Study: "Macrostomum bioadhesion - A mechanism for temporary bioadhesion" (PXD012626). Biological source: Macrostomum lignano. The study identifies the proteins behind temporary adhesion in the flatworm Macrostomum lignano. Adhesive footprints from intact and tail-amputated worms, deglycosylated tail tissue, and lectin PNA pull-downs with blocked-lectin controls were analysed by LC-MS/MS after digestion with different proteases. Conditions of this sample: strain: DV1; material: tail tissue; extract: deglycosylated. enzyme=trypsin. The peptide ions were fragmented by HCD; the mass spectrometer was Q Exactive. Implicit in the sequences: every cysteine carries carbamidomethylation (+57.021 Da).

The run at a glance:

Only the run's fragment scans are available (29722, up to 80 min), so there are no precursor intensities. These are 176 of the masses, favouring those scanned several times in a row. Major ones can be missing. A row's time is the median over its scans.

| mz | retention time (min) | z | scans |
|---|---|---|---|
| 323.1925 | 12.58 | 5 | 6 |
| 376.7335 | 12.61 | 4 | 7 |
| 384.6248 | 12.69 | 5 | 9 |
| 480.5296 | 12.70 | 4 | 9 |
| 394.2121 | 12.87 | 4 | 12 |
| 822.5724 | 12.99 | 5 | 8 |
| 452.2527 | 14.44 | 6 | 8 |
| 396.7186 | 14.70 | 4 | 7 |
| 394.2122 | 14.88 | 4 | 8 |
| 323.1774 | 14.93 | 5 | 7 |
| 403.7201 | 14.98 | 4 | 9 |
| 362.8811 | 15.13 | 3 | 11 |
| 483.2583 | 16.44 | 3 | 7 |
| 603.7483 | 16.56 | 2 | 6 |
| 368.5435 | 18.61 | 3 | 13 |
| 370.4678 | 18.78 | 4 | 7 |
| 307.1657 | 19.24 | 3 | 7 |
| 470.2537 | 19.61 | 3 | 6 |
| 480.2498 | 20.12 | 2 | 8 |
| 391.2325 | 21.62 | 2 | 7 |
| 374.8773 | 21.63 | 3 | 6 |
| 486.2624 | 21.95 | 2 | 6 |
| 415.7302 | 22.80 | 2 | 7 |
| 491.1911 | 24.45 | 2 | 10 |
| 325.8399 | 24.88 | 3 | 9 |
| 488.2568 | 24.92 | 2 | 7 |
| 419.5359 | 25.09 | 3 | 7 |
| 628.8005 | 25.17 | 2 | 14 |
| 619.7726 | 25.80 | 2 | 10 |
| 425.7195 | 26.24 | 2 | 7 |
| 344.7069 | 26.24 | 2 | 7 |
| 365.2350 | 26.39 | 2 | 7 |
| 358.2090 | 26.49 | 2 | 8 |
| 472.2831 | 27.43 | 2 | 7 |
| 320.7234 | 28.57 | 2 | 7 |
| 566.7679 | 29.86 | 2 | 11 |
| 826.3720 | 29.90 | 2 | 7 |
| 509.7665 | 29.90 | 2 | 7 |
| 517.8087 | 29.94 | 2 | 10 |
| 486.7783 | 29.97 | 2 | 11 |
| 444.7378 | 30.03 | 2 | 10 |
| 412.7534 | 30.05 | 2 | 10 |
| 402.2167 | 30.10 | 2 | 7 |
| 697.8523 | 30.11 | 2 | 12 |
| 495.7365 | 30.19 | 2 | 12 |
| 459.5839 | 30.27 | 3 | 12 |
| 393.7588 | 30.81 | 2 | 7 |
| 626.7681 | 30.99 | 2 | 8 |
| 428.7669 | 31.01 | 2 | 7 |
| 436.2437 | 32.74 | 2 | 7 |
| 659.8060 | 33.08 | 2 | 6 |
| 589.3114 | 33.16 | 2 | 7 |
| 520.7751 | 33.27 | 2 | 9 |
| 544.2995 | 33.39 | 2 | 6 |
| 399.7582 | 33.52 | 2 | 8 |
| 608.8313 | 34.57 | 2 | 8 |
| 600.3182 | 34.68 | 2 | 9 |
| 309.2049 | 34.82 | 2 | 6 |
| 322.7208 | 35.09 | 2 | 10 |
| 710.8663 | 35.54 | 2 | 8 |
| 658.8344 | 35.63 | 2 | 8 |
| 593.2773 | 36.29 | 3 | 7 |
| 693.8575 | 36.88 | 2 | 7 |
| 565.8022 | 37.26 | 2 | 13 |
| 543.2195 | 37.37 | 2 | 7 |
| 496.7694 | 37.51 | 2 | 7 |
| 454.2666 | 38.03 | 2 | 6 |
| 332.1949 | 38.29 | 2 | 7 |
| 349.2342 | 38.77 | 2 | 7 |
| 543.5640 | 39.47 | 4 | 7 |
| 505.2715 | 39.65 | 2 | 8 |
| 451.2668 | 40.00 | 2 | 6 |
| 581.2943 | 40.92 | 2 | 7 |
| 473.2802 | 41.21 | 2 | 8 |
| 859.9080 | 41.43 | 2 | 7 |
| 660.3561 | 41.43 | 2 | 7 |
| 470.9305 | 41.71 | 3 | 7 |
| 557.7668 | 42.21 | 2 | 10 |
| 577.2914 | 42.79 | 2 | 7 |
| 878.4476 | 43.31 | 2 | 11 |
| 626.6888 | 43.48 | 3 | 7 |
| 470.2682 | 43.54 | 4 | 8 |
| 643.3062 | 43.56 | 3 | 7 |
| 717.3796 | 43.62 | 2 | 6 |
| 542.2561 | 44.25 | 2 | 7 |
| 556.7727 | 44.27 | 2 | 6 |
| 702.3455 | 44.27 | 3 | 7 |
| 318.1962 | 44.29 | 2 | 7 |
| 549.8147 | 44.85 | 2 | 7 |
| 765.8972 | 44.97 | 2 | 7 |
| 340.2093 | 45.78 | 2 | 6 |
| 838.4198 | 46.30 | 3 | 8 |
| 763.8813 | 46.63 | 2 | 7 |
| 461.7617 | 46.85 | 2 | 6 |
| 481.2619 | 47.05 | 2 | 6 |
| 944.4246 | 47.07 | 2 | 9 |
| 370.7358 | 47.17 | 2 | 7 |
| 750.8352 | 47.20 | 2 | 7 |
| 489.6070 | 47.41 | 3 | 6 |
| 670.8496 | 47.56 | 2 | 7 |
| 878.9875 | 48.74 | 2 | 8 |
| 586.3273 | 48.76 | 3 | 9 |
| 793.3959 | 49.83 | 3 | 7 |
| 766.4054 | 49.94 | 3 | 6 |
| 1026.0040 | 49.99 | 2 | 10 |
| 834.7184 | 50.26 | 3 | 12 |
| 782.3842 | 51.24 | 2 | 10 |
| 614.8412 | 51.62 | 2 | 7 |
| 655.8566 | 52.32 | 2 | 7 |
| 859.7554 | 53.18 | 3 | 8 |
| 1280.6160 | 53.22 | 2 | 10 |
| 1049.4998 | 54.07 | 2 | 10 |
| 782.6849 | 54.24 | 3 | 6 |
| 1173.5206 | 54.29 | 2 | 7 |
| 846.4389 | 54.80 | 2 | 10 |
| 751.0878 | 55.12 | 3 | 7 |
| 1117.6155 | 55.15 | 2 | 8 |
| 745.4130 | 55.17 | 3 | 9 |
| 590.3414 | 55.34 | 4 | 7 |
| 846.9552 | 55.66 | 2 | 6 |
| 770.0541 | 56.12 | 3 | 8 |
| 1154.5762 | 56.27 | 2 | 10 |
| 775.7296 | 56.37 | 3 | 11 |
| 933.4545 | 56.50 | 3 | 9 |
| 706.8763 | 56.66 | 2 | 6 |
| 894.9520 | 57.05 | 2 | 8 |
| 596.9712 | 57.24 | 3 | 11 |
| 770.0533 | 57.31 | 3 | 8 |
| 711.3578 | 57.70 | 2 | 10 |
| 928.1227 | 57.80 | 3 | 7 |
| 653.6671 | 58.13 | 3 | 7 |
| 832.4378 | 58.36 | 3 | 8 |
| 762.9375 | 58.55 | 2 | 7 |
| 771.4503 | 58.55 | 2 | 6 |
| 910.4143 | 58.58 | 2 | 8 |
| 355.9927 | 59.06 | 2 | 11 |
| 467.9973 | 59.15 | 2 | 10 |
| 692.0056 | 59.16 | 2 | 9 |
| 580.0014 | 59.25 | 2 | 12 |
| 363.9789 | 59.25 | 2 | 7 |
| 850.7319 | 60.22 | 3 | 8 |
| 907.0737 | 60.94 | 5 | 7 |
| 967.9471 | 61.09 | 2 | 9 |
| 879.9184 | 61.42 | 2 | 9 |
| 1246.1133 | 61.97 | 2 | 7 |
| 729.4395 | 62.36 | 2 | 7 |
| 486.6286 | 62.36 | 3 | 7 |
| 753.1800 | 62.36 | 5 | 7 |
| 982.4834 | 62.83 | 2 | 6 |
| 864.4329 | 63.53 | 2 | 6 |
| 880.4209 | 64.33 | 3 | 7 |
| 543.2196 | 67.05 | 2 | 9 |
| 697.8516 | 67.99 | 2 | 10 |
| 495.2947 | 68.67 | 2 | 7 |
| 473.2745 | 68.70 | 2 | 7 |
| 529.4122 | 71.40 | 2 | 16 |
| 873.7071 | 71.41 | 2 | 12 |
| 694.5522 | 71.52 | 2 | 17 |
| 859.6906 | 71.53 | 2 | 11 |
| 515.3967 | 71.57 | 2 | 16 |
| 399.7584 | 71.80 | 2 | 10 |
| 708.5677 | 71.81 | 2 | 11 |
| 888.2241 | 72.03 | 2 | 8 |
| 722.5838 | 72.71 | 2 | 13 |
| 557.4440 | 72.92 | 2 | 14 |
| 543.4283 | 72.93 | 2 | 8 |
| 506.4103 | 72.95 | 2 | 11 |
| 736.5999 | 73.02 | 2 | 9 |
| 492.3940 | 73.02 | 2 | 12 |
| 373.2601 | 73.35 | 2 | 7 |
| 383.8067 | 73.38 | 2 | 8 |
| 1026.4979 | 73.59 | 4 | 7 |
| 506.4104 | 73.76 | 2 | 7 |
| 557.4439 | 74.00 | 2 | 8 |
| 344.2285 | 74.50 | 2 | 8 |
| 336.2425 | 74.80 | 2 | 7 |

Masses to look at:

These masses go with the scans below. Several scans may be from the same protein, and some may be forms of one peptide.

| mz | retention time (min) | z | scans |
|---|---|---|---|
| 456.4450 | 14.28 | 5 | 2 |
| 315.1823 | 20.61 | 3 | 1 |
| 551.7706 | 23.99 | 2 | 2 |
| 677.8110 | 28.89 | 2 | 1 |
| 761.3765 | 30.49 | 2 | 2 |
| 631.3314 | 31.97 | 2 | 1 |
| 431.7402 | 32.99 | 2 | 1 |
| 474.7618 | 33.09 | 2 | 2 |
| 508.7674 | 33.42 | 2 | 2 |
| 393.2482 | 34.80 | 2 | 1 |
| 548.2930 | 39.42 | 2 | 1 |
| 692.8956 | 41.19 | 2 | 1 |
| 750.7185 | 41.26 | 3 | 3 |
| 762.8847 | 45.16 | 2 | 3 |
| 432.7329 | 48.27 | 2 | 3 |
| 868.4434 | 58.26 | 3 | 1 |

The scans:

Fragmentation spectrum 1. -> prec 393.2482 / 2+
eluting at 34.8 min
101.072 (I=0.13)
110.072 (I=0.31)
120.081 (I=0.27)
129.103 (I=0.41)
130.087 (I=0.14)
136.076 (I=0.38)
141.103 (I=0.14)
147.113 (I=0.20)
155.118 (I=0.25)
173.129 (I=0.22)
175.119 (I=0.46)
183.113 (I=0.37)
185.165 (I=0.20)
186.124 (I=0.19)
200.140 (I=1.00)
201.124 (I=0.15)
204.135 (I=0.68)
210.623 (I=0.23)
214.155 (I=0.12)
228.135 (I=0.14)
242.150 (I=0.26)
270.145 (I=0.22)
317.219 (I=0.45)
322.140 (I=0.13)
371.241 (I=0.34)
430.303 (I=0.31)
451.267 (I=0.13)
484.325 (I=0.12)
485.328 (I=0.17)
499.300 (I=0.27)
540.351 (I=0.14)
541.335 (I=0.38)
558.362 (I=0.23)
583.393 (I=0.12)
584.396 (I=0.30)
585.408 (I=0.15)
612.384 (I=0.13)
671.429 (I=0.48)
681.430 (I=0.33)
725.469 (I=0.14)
Peptide matches:
  NLQLLGK (0.98)
Peak annotations: Q immonium at 101.072, y1-H2O at 129.103, y1-NH3 at 130.087, y1 at 147.113, y2-H2O at 186.124, a2 at 200.140, y2 at 204.135, b2 at 228.135, y3 at 317.219, y4 at 430.303, b4-H2O at 451.267, y5-NH3 at 541.335, y5 at 558.362

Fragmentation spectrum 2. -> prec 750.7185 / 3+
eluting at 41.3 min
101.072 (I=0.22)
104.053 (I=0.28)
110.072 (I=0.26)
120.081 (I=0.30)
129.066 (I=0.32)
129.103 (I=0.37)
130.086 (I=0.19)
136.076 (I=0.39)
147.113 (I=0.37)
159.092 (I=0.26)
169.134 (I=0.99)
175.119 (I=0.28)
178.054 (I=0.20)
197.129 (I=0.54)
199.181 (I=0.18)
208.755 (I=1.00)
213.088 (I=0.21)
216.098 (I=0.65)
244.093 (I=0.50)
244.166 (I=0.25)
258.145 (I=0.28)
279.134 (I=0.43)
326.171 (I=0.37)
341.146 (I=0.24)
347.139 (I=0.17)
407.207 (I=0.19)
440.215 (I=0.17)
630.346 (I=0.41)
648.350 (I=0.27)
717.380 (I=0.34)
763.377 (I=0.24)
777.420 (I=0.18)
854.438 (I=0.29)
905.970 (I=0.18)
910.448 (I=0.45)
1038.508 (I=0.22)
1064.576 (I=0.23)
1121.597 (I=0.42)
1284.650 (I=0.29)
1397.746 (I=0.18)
Peptide matches:
  AGDPVEQGVLYGPLHSPASVEK (0.99)
Peak annotations: a2 at 101.072, H immonium at 110.072, b2 at 129.066, y1-H2O at 129.103, y1-NH3 at 130.086, Y immonium at 136.076, y1 at 147.113, int(PV-CO) at 169.134, int(PV) at 197.129, int(DP) at 213.088, a3 at 216.098, b3 at 244.093, y2-H2O at 258.145, int(PVE) at 326.171, b4 at 341.146, b5 at 440.215, y6 at 630.346, y7 at 717.380, y15²⁺ at 777.420, y8 at 854.438, y17²⁺ at 905.970, y10 at 1064.576, y11 at 1121.597, y12 at 1284.650, y13 at 1397.746

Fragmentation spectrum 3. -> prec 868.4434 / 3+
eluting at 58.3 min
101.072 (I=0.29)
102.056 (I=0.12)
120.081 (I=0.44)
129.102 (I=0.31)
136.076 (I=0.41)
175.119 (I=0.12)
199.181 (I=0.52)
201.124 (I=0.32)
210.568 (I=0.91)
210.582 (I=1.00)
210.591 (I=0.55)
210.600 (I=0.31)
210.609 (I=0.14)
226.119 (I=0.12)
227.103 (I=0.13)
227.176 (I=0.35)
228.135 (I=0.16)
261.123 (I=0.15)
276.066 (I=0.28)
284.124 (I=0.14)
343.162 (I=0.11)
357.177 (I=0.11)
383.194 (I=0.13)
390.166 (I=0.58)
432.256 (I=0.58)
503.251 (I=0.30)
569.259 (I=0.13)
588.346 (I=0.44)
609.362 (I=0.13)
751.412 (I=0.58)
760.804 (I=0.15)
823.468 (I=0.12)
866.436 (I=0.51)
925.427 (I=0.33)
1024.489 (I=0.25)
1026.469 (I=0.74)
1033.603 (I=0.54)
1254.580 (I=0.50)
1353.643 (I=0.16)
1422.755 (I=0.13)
Peptide matches:
  ILPEGVGEVQEVVDICDYGVGLSR (0.90)
Peak annotations: Q immonium at 101.072, E immonium at 102.056, Y immonium at 136.076, y1 at 175.119, a2 at 199.181, b2 at 227.176, int(PEG) at 284.124, int(EGVG) at 343.162, int(EVQ) at 357.177, int(PEGV) at 383.194, y4 at 432.256, int(PEGVGE) at 569.259, y6 at 588.346, b6 at 609.362, y7 at 751.412, y8 at 866.436, y9 at 1026.469, y11 at 1254.580, y12 at 1353.643

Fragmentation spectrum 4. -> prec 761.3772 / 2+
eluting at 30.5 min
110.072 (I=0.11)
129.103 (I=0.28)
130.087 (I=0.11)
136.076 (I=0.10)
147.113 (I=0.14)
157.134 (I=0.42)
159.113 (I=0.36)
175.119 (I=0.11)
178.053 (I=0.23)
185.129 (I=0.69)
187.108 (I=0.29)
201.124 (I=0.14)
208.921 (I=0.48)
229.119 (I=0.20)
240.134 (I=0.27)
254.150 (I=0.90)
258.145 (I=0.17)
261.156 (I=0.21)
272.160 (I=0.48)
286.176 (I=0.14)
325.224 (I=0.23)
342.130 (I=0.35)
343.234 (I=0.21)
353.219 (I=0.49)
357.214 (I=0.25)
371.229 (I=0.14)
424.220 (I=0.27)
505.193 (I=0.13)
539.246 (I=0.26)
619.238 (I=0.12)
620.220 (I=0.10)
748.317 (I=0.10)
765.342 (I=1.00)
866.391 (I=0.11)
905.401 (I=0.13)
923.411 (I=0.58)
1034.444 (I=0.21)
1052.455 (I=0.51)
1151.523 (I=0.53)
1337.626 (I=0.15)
Peptide matches:
  IASVVEGTPEDYNK (0.99)
Peak annotations: y1-H2O at 129.103, y1-NH3 at 130.087, Y immonium at 136.076, y1 at 147.113, a2 at 157.134, int(SV-CO) at 159.113, b2 at 185.129, int(SV) at 187.108, int(VE-CO) at 201.124, int(VE) at 229.119, int(ASV-H2O) at 240.134, b3-H2O at 254.150, int(ASV) at 258.145, y2 at 261.156, b3 at 272.160, int(SVV) at 286.176, int(PED) at 342.130, a4 at 343.234, b4-H2O at 353.219, int(ASVV) at 357.214, b4 at 371.229, y3 at 424.220, int(PEDY) at 505.193, y4 at 539.246, int(PEDYN) at 619.238, y6-NH3 at 748.317, y6 at 765.342, y7 at 866.391, y8-H2O at 905.401, y8 at 923.411, y9-H2O at 1034.444, y9 at 1052.455, y10 at 1151.523, y12 at 1337.626

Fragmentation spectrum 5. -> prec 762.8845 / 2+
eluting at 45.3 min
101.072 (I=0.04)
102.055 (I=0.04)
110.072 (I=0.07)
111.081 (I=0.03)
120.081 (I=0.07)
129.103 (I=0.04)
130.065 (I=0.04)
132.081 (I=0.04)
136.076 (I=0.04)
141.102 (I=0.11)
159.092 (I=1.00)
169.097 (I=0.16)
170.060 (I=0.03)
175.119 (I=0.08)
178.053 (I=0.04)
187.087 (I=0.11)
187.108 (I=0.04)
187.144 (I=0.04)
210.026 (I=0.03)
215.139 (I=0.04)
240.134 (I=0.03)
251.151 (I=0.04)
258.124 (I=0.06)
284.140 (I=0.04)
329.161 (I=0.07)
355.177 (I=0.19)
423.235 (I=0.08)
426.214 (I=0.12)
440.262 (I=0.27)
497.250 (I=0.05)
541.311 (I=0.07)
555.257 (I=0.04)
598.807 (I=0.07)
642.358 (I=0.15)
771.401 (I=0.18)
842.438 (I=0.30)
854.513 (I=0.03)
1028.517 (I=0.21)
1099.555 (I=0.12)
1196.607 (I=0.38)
Peptide matches:
  AAWPAWAETTPPAR (0.99)
Peak annotations: E immonium at 102.055, int(PA-CO) at 141.102, W immonium at 159.092, int(PA) at 169.097, y1 at 175.119, int(AW) at 258.124, int(WP) at 284.140, b3 at 329.161, int(AWP) at 355.177, y4-NH3 at 423.235, b4 at 426.214, y4 at 440.262, b5 at 497.250, y5 at 541.311, int(PAWAE) at 555.257, y11²⁺ at 598.807, y6 at 642.358, y7 at 771.401, y8 at 842.438, y9 at 1028.517, y10 at 1099.555, y11 at 1196.607

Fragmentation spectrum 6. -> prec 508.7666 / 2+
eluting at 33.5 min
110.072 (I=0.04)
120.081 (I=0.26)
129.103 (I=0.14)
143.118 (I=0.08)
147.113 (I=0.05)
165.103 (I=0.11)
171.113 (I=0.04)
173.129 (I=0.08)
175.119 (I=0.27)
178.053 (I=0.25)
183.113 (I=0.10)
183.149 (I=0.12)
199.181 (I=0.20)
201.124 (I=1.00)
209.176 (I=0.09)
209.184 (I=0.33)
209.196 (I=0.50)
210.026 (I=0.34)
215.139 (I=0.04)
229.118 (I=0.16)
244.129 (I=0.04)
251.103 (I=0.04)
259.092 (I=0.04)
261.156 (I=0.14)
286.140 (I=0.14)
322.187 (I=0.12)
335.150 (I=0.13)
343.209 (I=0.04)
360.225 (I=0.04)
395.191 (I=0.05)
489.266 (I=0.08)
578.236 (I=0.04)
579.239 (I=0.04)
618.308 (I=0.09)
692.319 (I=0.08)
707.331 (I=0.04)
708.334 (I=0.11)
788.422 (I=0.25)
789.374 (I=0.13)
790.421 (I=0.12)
Peptide matches:
  DLGLEEVNK (0.99)
Peak annotations: y1-H2O at 129.103, y1 at 147.113, a2 at 201.124, b2 at 229.118, y2-NH3 at 244.129, y2 at 261.156, b3 at 286.140, y3 at 360.225, y4 at 489.266, y5 at 618.308, y7 at 788.422

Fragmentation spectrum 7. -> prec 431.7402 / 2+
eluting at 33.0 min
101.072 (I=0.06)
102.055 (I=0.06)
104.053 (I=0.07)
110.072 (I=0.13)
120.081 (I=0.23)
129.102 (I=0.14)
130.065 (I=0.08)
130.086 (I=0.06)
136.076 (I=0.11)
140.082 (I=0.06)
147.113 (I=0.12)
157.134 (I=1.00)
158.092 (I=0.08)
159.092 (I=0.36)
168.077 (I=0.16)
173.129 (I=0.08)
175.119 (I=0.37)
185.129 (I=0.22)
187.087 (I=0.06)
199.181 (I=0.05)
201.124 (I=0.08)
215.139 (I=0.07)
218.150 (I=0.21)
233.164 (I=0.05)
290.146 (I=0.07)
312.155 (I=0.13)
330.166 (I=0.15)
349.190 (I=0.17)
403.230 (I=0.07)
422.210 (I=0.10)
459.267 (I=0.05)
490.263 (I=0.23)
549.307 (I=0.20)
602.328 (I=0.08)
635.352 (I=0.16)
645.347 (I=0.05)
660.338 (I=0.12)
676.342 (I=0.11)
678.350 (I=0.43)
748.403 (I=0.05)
Peptide matches:
  ALESLMAK (0.99)
Peak annotations: E immonium at 102.055, M immonium at 104.053, y1-H2O at 129.102, y1-NH3 at 130.086, y1 at 147.113, a2 at 157.134, b2 at 185.129, y2-NH3 at 201.124, y2 at 218.150, int(LES-H2O) at 312.155, int(LES) at 330.166, y3 at 349.190, y5 at 549.307, y6-H2O at 660.338, y6 at 678.350

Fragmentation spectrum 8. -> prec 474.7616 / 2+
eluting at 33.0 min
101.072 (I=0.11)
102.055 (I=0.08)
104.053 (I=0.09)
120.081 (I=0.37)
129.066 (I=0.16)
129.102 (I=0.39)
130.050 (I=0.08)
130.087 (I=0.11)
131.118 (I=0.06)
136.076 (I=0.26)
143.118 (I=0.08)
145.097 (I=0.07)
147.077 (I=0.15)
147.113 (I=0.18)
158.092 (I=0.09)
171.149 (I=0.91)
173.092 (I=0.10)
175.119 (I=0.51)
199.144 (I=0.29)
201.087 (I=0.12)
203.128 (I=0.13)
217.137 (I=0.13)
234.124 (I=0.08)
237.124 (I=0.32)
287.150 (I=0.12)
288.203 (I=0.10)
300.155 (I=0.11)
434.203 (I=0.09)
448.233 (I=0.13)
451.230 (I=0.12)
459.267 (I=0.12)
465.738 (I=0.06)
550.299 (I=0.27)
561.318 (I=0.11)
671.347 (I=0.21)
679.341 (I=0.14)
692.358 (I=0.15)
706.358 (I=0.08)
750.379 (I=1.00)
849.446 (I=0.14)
Peptide matches:
  VVAEVFER (0.99)
Peak annotations: E immonium at 102.055, F immonium at 120.081, y1-NH3 at 158.092, a2 at 171.149, int(AE-CO) at 173.092, y1 at 175.119, b2 at 199.144, int(AE) at 201.087, int(VAE) at 300.155, y3-NH3 at 434.203, y3 at 451.230, y4 at 550.299, y5 at 679.341, y6 at 750.379, y7 at 849.446

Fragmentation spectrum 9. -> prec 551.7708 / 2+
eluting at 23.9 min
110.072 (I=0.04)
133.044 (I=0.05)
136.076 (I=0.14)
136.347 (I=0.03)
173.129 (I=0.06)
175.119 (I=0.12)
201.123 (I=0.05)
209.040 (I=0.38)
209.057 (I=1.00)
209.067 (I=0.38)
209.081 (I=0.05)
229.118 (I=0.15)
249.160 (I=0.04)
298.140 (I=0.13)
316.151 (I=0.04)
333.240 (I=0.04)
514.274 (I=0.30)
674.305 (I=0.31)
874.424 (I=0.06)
Peptide matches:
  IDSICPANGR (0.99)
Peak annotations: C(cam) immonium at 133.044, y1 at 175.119, a2 at 201.123, b2 at 229.118, b3-H2O at 298.140, b3 at 316.151, y5 at 514.274, y6 at 674.305, y8 at 874.424

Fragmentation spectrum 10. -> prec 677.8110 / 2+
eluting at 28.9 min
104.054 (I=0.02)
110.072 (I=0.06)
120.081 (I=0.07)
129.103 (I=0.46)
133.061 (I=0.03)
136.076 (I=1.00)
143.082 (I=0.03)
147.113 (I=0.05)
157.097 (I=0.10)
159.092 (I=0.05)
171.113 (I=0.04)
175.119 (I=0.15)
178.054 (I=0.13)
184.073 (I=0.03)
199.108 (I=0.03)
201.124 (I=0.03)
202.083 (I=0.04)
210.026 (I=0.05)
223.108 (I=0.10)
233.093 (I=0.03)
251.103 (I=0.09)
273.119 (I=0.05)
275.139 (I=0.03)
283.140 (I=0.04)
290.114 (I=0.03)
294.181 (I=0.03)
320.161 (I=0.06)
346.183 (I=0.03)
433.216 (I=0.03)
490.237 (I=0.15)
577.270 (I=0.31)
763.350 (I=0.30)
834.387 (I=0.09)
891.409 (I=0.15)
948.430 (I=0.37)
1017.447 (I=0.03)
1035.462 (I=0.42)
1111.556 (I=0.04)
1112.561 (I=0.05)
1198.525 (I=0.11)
Peptide matches:
  GVYSGGAWSGSGNR (0.99)
Peak annotations: a2 at 129.103, Y immonium at 136.076, b2 at 157.097, W immonium at 159.092, y1 at 175.119, int(SGG-H2O) at 184.073, int(SGG) at 202.083, int(YS-CO) at 223.108, int(YS-H2O) at 233.093, int(YS) at 251.103, int(SGGA) at 273.119, b3 at 320.161, y3 at 346.183, y4 at 433.216, y5 at 490.237, y6 at 577.270, y7 at 763.350, y8 at 834.387, y9 at 891.409, y10 at 948.430, y11-H2O at 1017.447, y11 at 1035.462, y12 at 1198.525

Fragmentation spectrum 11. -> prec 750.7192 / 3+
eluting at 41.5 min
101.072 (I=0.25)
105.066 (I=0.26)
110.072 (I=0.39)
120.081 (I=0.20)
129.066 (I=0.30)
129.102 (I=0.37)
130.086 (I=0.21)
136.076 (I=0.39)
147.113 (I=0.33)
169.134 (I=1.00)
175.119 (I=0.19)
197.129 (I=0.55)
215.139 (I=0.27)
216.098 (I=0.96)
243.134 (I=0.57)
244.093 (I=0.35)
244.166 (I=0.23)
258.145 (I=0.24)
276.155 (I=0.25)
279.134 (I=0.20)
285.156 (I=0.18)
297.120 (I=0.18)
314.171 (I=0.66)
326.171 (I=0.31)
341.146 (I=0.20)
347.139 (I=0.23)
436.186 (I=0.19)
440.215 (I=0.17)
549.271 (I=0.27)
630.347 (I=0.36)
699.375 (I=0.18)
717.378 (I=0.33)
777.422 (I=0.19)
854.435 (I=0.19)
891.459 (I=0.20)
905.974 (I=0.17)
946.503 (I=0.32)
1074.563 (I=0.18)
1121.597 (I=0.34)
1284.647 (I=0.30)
The same precursor as scan 2 and at about the same time. Shared peaks include scan 2's b5, y1, y6, y7, y8, y11, y15²⁺ and y17²⁺.
Peptide matches:
  AGDPVEQGVLYGPLHSPASVEK (0.99)
Peak annotations: a2 at 101.072, H immonium at 110.072, b2 at 129.066, y1-H2O at 129.102, y1-NH3 at 130.086, Y immonium at 136.076, y1 at 147.113, int(PV-CO) at 169.134, int(PV) at 197.129, a3 at 216.098, b3 at 244.093, y2-H2O at 258.145, y2 at 276.155, int(QGV) at 285.156, int(PVE) at 326.171, b4 at 341.146, b5 at 440.215, y6 at 630.347, y13²⁺ at 699.375, y7 at 717.378, y15²⁺ at 777.422, y8 at 854.435, y17²⁺ at 905.974, y18-H2O²⁺ at 946.503, y11 at 1121.597

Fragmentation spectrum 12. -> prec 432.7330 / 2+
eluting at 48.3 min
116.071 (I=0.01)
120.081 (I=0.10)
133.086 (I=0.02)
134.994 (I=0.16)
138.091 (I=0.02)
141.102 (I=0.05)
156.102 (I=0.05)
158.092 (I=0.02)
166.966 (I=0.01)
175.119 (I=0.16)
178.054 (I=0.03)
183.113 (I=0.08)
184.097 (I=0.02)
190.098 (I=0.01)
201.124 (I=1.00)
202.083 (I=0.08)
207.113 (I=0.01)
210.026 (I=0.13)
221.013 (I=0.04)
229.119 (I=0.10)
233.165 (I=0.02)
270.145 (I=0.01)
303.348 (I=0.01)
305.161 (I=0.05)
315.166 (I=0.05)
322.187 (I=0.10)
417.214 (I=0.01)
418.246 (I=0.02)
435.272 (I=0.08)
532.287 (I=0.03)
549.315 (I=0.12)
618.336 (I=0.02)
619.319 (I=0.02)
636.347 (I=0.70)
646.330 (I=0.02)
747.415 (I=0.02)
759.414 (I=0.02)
Peptide matches:
  DLSNLFR (0.95)
Peak annotations: F immonium at 120.081, y1-NH3 at 158.092, y1 at 175.119, a2 at 201.124, int(SN) at 202.083, b2 at 229.119, y2-NH3 at 305.161, int(LSN) at 315.166, y2 at 322.187, y3-NH3 at 418.246, y3 at 435.272, y4-NH3 at 532.287, y4 at 549.315, y5-H2O at 618.336, y5-NH3 at 619.319, y5 at 636.347

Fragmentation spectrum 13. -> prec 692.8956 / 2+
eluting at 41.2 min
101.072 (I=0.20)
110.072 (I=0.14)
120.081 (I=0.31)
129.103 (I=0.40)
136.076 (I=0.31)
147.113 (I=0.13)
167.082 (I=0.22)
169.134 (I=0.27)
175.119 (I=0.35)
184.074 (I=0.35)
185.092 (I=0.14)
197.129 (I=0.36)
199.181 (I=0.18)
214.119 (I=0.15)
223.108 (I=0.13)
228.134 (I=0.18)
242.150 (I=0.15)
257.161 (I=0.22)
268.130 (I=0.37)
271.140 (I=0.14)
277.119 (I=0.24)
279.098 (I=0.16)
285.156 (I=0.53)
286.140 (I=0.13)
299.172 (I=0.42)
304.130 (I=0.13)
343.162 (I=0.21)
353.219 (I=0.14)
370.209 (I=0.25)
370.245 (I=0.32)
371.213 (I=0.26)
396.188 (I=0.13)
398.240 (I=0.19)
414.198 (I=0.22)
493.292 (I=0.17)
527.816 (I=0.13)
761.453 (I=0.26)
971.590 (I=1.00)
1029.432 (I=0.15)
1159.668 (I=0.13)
Peptide matches:
  GAPSTPLTTLAVTR (0.90)
Peak annotations: a2 at 101.072, y1 at 175.119, int(PST-H2O) at 268.130, int(PST) at 286.140, b5-H2O at 396.188, b5 at 414.198, y10-H2O²⁺ at 527.816, y7 at 761.453, y9 at 971.590, y11 at 1159.668

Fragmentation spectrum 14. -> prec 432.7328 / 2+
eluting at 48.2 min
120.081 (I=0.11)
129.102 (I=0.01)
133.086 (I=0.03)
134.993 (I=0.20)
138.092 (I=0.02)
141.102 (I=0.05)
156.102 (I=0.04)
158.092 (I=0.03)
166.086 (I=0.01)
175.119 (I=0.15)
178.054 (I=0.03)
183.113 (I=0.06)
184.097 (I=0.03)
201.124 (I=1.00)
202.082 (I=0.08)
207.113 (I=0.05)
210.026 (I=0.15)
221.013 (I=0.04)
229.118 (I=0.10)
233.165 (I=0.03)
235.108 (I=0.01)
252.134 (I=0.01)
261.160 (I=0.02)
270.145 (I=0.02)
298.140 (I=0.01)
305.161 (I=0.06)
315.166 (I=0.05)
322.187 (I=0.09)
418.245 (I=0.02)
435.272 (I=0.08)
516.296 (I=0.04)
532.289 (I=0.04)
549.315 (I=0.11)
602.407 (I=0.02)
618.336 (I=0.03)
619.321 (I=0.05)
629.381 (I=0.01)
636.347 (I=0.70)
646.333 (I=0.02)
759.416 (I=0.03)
Same precursor as scan 12 and at about the same time. The peaks in common include scan 12's b2, y1, y2, y3, y4 and y5.
Peptide matches:
  DLSNLFR (0.95)
Peak annotations: F immonium at 120.081, y1-NH3 at 158.092, y1 at 175.119, a2 at 201.124, int(SN) at 202.082, b2 at 229.118, int(LF-CO) at 233.165, int(LF) at 261.160, b3-H2O at 298.140, y2-NH3 at 305.161, int(LSN) at 315.166, y2 at 322.187, y3-NH3 at 418.245, y3 at 435.272, y4-NH3 at 532.289, y4 at 549.315, y5-H2O at 618.336, y5-NH3 at 619.321, y5 at 636.347

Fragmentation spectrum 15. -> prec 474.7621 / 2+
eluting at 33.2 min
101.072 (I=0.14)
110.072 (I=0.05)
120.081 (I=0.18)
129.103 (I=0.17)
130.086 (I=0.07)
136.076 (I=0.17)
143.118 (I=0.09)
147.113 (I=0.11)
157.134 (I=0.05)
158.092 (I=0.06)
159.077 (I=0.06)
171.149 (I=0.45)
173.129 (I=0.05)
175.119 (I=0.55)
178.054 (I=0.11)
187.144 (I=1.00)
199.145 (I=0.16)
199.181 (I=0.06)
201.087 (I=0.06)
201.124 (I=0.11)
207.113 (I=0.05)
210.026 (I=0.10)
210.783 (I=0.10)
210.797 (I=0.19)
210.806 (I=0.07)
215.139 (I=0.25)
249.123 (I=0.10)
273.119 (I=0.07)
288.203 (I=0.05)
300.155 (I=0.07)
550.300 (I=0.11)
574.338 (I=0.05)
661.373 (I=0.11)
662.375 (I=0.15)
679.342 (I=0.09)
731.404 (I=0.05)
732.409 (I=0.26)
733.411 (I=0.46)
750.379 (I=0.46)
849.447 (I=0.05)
The same precursor as scan 8 and at about the same time. Shared peaks include scan 8's b2, y1, y4, y5, y6 and y7.
Peptide matches:
  VVAEVFER (0.99)
Peak annotations: F immonium at 120.081, y1-NH3 at 158.092, a2 at 171.149, y1 at 175.119, b2 at 199.145, int(VAE) at 300.155, y4 at 550.300, y5 at 679.342, y6 at 750.379, y7 at 849.447

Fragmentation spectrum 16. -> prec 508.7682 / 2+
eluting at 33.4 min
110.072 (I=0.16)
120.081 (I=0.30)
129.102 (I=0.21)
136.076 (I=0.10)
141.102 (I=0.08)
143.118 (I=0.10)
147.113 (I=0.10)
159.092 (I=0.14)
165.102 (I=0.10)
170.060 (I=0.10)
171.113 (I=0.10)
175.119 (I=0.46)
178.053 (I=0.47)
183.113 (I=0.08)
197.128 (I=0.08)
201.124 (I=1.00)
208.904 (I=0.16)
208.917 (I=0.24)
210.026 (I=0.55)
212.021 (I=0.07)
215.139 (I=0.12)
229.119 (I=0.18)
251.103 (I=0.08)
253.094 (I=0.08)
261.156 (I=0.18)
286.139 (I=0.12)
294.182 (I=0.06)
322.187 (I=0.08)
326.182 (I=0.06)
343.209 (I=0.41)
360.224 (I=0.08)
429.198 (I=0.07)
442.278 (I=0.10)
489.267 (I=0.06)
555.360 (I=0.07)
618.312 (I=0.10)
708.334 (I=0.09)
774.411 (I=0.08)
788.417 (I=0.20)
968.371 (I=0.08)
Same precursor as scan 6 and at about the same time. Recurring here: that scan's b2, b3, y1, y2, y3, y4, y5 and y7.
Peptide matches:
  DLGLEEVNK (0.99)
Peak annotations: y1-H2O at 129.102, y1 at 147.113, a2 at 201.124, b2 at 229.119, y2 at 261.156, b3 at 286.139, y3 at 360.224, int(GLEE) at 429.198, y4 at 489.267, y5 at 618.312, y7 at 788.417
Probably co-isolated: WVDHDEADLVPAR (3+), giving y1 at 175.119, y3 at 343.209, y4 at 442.278, y5 at 555.360, b8 at 968.371

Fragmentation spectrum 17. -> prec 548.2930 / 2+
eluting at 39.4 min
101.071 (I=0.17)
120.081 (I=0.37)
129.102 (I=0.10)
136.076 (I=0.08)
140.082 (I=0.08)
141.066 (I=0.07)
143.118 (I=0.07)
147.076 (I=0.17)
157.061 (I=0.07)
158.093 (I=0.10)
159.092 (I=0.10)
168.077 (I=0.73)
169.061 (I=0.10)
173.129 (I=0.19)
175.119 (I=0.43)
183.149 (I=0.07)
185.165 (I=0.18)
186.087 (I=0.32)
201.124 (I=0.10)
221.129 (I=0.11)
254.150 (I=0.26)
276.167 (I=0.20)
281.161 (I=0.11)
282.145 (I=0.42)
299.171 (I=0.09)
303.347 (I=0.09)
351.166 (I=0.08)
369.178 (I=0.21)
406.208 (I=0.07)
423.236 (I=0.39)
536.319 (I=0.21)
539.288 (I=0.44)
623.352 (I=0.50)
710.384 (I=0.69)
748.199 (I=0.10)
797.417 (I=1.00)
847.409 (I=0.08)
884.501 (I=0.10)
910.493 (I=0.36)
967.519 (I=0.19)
Peptide matches:
  QGLSSSLFTR (0.99)
Peak annotations: a1 at 101.071, F immonium at 120.081, a2 at 158.093, b2-H2O at 168.077, b2-NH3 at 169.061, int(LS-CO) at 173.129, y1 at 175.119, b2 at 186.087, int(LS) at 201.124, y2 at 276.167, b3-H2O at 281.161, b3-NH3 at 282.145, b3 at 299.171, b4-NH3 at 369.178, y3-NH3 at 406.208, y3 at 423.236, y4 at 536.319, precursor-H2O²⁺ at 539.288, y5 at 623.352, y6 at 710.384, y7 at 797.417, y8 at 910.493, y9 at 967.519

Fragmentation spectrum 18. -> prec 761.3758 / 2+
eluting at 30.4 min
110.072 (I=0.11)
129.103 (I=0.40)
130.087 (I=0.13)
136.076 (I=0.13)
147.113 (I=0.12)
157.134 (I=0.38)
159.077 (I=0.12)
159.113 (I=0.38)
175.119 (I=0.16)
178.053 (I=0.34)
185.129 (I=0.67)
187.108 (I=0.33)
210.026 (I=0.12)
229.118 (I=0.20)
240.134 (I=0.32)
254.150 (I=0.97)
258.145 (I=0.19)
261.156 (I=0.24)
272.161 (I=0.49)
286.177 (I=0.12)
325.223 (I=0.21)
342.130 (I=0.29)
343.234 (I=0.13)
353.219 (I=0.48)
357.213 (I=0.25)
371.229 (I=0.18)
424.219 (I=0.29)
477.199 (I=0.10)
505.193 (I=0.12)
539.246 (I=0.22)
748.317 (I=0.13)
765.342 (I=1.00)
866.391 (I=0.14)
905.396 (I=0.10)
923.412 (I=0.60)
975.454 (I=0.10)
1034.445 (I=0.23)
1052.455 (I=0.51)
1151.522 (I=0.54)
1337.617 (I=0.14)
The same precursor as scan 4 and at about the same time. Recurring here: scan 4's y3, y4, y6, y7, y8, y9, y10 and y12.
Peptide matches:
  IASVVEGTPEDYNK (0.99)
Peak annotations: y1-H2O at 129.103, y1-NH3 at 130.087, Y immonium at 136.076, y1 at 147.113, a2 at 157.134, int(AS) at 159.077, int(SV-CO) at 159.113, b2 at 185.129, int(SV) at 187.108, int(VE) at 229.118, int(ASV-H2O) at 240.134, b3-H2O at 254.150, int(ASV) at 258.145, y2 at 261.156, b3 at 272.161, int(SVV) at 286.177, int(PED) at 342.130, a4 at 343.234, b4-H2O at 353.219, int(ASVV) at 357.213, b4 at 371.229, y3 at 424.219, int(PEDY) at 505.193, y4 at 539.246, y6-NH3 at 748.317, y6 at 765.342, y7 at 866.391, y8-H2O at 905.396, y8 at 923.412, y9-H2O at 1034.445, y9 at 1052.455, y10 at 1151.522, y12 at 1337.617

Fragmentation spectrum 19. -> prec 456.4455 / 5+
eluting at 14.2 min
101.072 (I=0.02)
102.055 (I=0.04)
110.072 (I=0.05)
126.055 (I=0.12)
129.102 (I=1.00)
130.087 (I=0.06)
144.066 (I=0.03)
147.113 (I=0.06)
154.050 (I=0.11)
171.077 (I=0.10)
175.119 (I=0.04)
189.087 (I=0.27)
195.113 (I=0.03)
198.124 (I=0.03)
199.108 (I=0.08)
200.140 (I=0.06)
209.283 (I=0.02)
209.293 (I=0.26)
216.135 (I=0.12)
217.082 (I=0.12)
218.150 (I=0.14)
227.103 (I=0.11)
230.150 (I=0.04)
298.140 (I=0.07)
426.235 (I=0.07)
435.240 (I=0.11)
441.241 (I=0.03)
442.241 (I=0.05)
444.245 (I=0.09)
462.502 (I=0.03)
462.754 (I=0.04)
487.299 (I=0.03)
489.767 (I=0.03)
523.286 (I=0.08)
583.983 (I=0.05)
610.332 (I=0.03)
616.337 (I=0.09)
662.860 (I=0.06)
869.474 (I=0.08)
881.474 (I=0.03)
Peptide matches:
  SESKPPEAKPETKPEAKPEAK (0.90)
Peak annotations: E immonium at 102.055, y1-H2O at 129.102, y1-NH3 at 130.087, y1 at 147.113, a2 at 189.087, y2-H2O at 200.140, b2 at 217.082, y2 at 218.150, int(PEA) at 298.140, y4-H2O at 426.235, y8²⁺ at 435.240, y12³⁺ at 442.241, y4 at 444.245, int(PPEAK) at 523.286, y16³⁺ at 583.983, y17³⁺ at 616.337, y12²⁺ at 662.860, y8 at 869.474

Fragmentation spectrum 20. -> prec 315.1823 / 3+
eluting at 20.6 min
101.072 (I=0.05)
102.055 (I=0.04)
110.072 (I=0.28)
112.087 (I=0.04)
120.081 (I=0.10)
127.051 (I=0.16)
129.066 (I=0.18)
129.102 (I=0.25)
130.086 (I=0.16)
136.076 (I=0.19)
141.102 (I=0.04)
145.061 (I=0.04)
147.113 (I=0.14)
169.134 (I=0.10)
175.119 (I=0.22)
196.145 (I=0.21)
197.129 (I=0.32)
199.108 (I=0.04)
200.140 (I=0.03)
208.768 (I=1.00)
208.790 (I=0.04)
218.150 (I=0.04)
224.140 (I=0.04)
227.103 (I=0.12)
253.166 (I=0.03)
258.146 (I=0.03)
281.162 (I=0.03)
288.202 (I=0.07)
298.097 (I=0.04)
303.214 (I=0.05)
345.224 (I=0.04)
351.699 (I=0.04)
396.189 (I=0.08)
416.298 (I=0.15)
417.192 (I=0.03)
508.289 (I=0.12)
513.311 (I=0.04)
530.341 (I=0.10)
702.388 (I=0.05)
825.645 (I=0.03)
Peptide matches:
  QIGDNLRK (0.99)
Peak annotations: a1 at 101.072, R-NH3 immonium at 112.087, y1-H2O at 129.102, y1-NH3 at 130.086, y1 at 147.113, y3-NH3²⁺ at 200.140, b2-H2O at 224.140, b3-H2O at 281.162, y2 at 303.214, y6²⁺ at 351.699, b4-H2O at 396.189, y3 at 416.298, y4-NH3 at 513.311, y4 at 530.341, y6 at 702.388

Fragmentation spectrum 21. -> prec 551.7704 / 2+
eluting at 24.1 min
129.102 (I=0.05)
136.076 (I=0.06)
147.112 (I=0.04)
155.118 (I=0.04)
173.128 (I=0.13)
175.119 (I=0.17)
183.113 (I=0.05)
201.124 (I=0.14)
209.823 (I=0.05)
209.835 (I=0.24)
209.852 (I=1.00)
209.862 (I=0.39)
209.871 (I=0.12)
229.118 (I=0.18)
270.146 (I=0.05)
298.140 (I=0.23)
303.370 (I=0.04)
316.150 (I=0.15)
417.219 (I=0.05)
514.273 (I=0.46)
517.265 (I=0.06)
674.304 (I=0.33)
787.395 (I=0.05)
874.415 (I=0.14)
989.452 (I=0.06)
Same precursor as scan 9 and at about the same time. Recurring here: scan 9's b2, b3, y1, y5, y6 and y8.
Peptide matches:
  IDSICPANGR (0.99)
Peak annotations: y1 at 175.119, a2 at 201.124, b2 at 229.118, b3-H2O at 298.140, b3 at 316.150, y4 at 417.219, y5 at 514.273, y6 at 674.304, y7 at 787.395, y8 at 874.415, y9 at 989.452

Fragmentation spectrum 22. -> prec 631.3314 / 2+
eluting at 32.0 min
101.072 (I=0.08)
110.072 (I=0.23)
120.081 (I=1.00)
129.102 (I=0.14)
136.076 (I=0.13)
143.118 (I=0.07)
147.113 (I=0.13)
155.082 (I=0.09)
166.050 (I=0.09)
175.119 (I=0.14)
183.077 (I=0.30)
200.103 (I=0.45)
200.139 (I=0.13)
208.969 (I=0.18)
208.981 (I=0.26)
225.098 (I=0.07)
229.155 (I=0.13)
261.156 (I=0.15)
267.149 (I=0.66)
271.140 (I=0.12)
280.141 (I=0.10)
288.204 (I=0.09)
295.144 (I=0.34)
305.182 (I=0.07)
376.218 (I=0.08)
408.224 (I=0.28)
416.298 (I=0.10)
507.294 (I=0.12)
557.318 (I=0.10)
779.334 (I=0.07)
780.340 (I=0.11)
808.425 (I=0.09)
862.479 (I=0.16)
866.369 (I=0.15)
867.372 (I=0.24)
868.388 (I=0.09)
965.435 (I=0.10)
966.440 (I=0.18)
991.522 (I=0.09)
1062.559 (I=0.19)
Peptide matches:
  AQAEGGQIVFGGK (0.99)
Peak annotations: Q immonium at 101.072, F immonium at 120.081, y1-H2O at 129.102, y1 at 147.113, b2-NH3 at 183.077, b2 at 200.103, y3 at 261.156, b3 at 271.140, y4 at 408.224, y5 at 507.294, y9 at 862.479, y10 at 991.522, y11 at 1062.559
Probably co-isolated: FFVSGACDASAK (2+), giving b2 at 295.144, y3 at 305.182, y4 at 376.218, y8 at 779.334, y9 at 866.369, y10 at 965.435

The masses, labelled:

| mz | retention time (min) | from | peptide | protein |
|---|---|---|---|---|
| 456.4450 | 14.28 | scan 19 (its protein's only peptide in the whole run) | SESKPPEAKPETKPEAKPEAK | ATP-binding cassette sub-family F member 1 (A0A267GGP1) (rests on one peptide) |
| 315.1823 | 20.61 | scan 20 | QIGDNLRK | aldehyde dehydrogenase (NAD(+)) (A0A1I8JAI7) |
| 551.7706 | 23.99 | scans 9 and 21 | IDSICPANGR | aldehyde dehydrogenase (NAD(+)) (A0A1I8JAI7) |
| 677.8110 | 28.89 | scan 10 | GVYSGGAWSGSGNR | aldehyde dehydrogenase (NAD(+)) (A0A1I8JAI7) |
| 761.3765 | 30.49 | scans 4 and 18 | IASVVEGTPEDYNK | aldehyde dehydrogenase (NAD(+)) (A0A1I8JAI7) |
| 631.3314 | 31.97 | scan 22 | AQAEGGQIVFGGK | aldehyde dehydrogenase (NAD(+)) (A0A1I8JAI7) |
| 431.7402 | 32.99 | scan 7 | ALESLMAK | aldehyde dehydrogenase (NAD(+)) (A0A1I8JAI7) |
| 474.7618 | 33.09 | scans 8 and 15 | VVAEVFER | aldehyde dehydrogenase (NAD(+)) (A0A1I8JAI7) |
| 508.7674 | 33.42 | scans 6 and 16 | DLGLEEVNK | aldehyde dehydrogenase (NAD(+)) (A0A1I8JAI7) |
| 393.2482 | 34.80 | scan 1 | NLQLLGK | aldehyde dehydrogenase (NAD(+)) (A0A1I8JAI7) |
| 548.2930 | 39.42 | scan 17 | QGLSSSLFTR | aldehyde dehydrogenase (NAD(+)) (A0A1I8JAI7) |
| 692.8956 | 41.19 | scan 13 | GAPSTPLTTLAVTR | aldehyde dehydrogenase (NAD(+)) (A0A1I8JAI7) |
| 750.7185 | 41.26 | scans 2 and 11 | AGDPVEQGVLYGPLHSPASVEK | aldehyde dehydrogenase (NAD(+)) (A0A1I8JAI7) |
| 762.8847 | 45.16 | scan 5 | AAWPAWAETTPPAR | aldehyde dehydrogenase (NAD(+)) (A0A1I8JAI7) |
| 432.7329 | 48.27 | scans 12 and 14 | DLSNLFR | aldehyde dehydrogenase (NAD(+)) (A0A1I8JAI7) |
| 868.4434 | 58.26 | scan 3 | ILPEGVGEVQEVVDICDYGVGLSR | aldehyde dehydrogenase (NAD(+)) (A0A1I8JAI7) |

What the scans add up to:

- Scans 1, 2, 3, 4, 5, 6, 7, 8, 9, 10, 11, 12, 13, 14, 15, 16, 17, 18, 20, 21 and 22: 15 peptides of aldehyde dehydrogenase (NAD(+)) (A0A1I8JAI7). These scans cover residues 51-83, 85-98, 105-118, 124-138, 147-170, 227-248, 361-390, 398-410 and 467-483 of its 553 residues.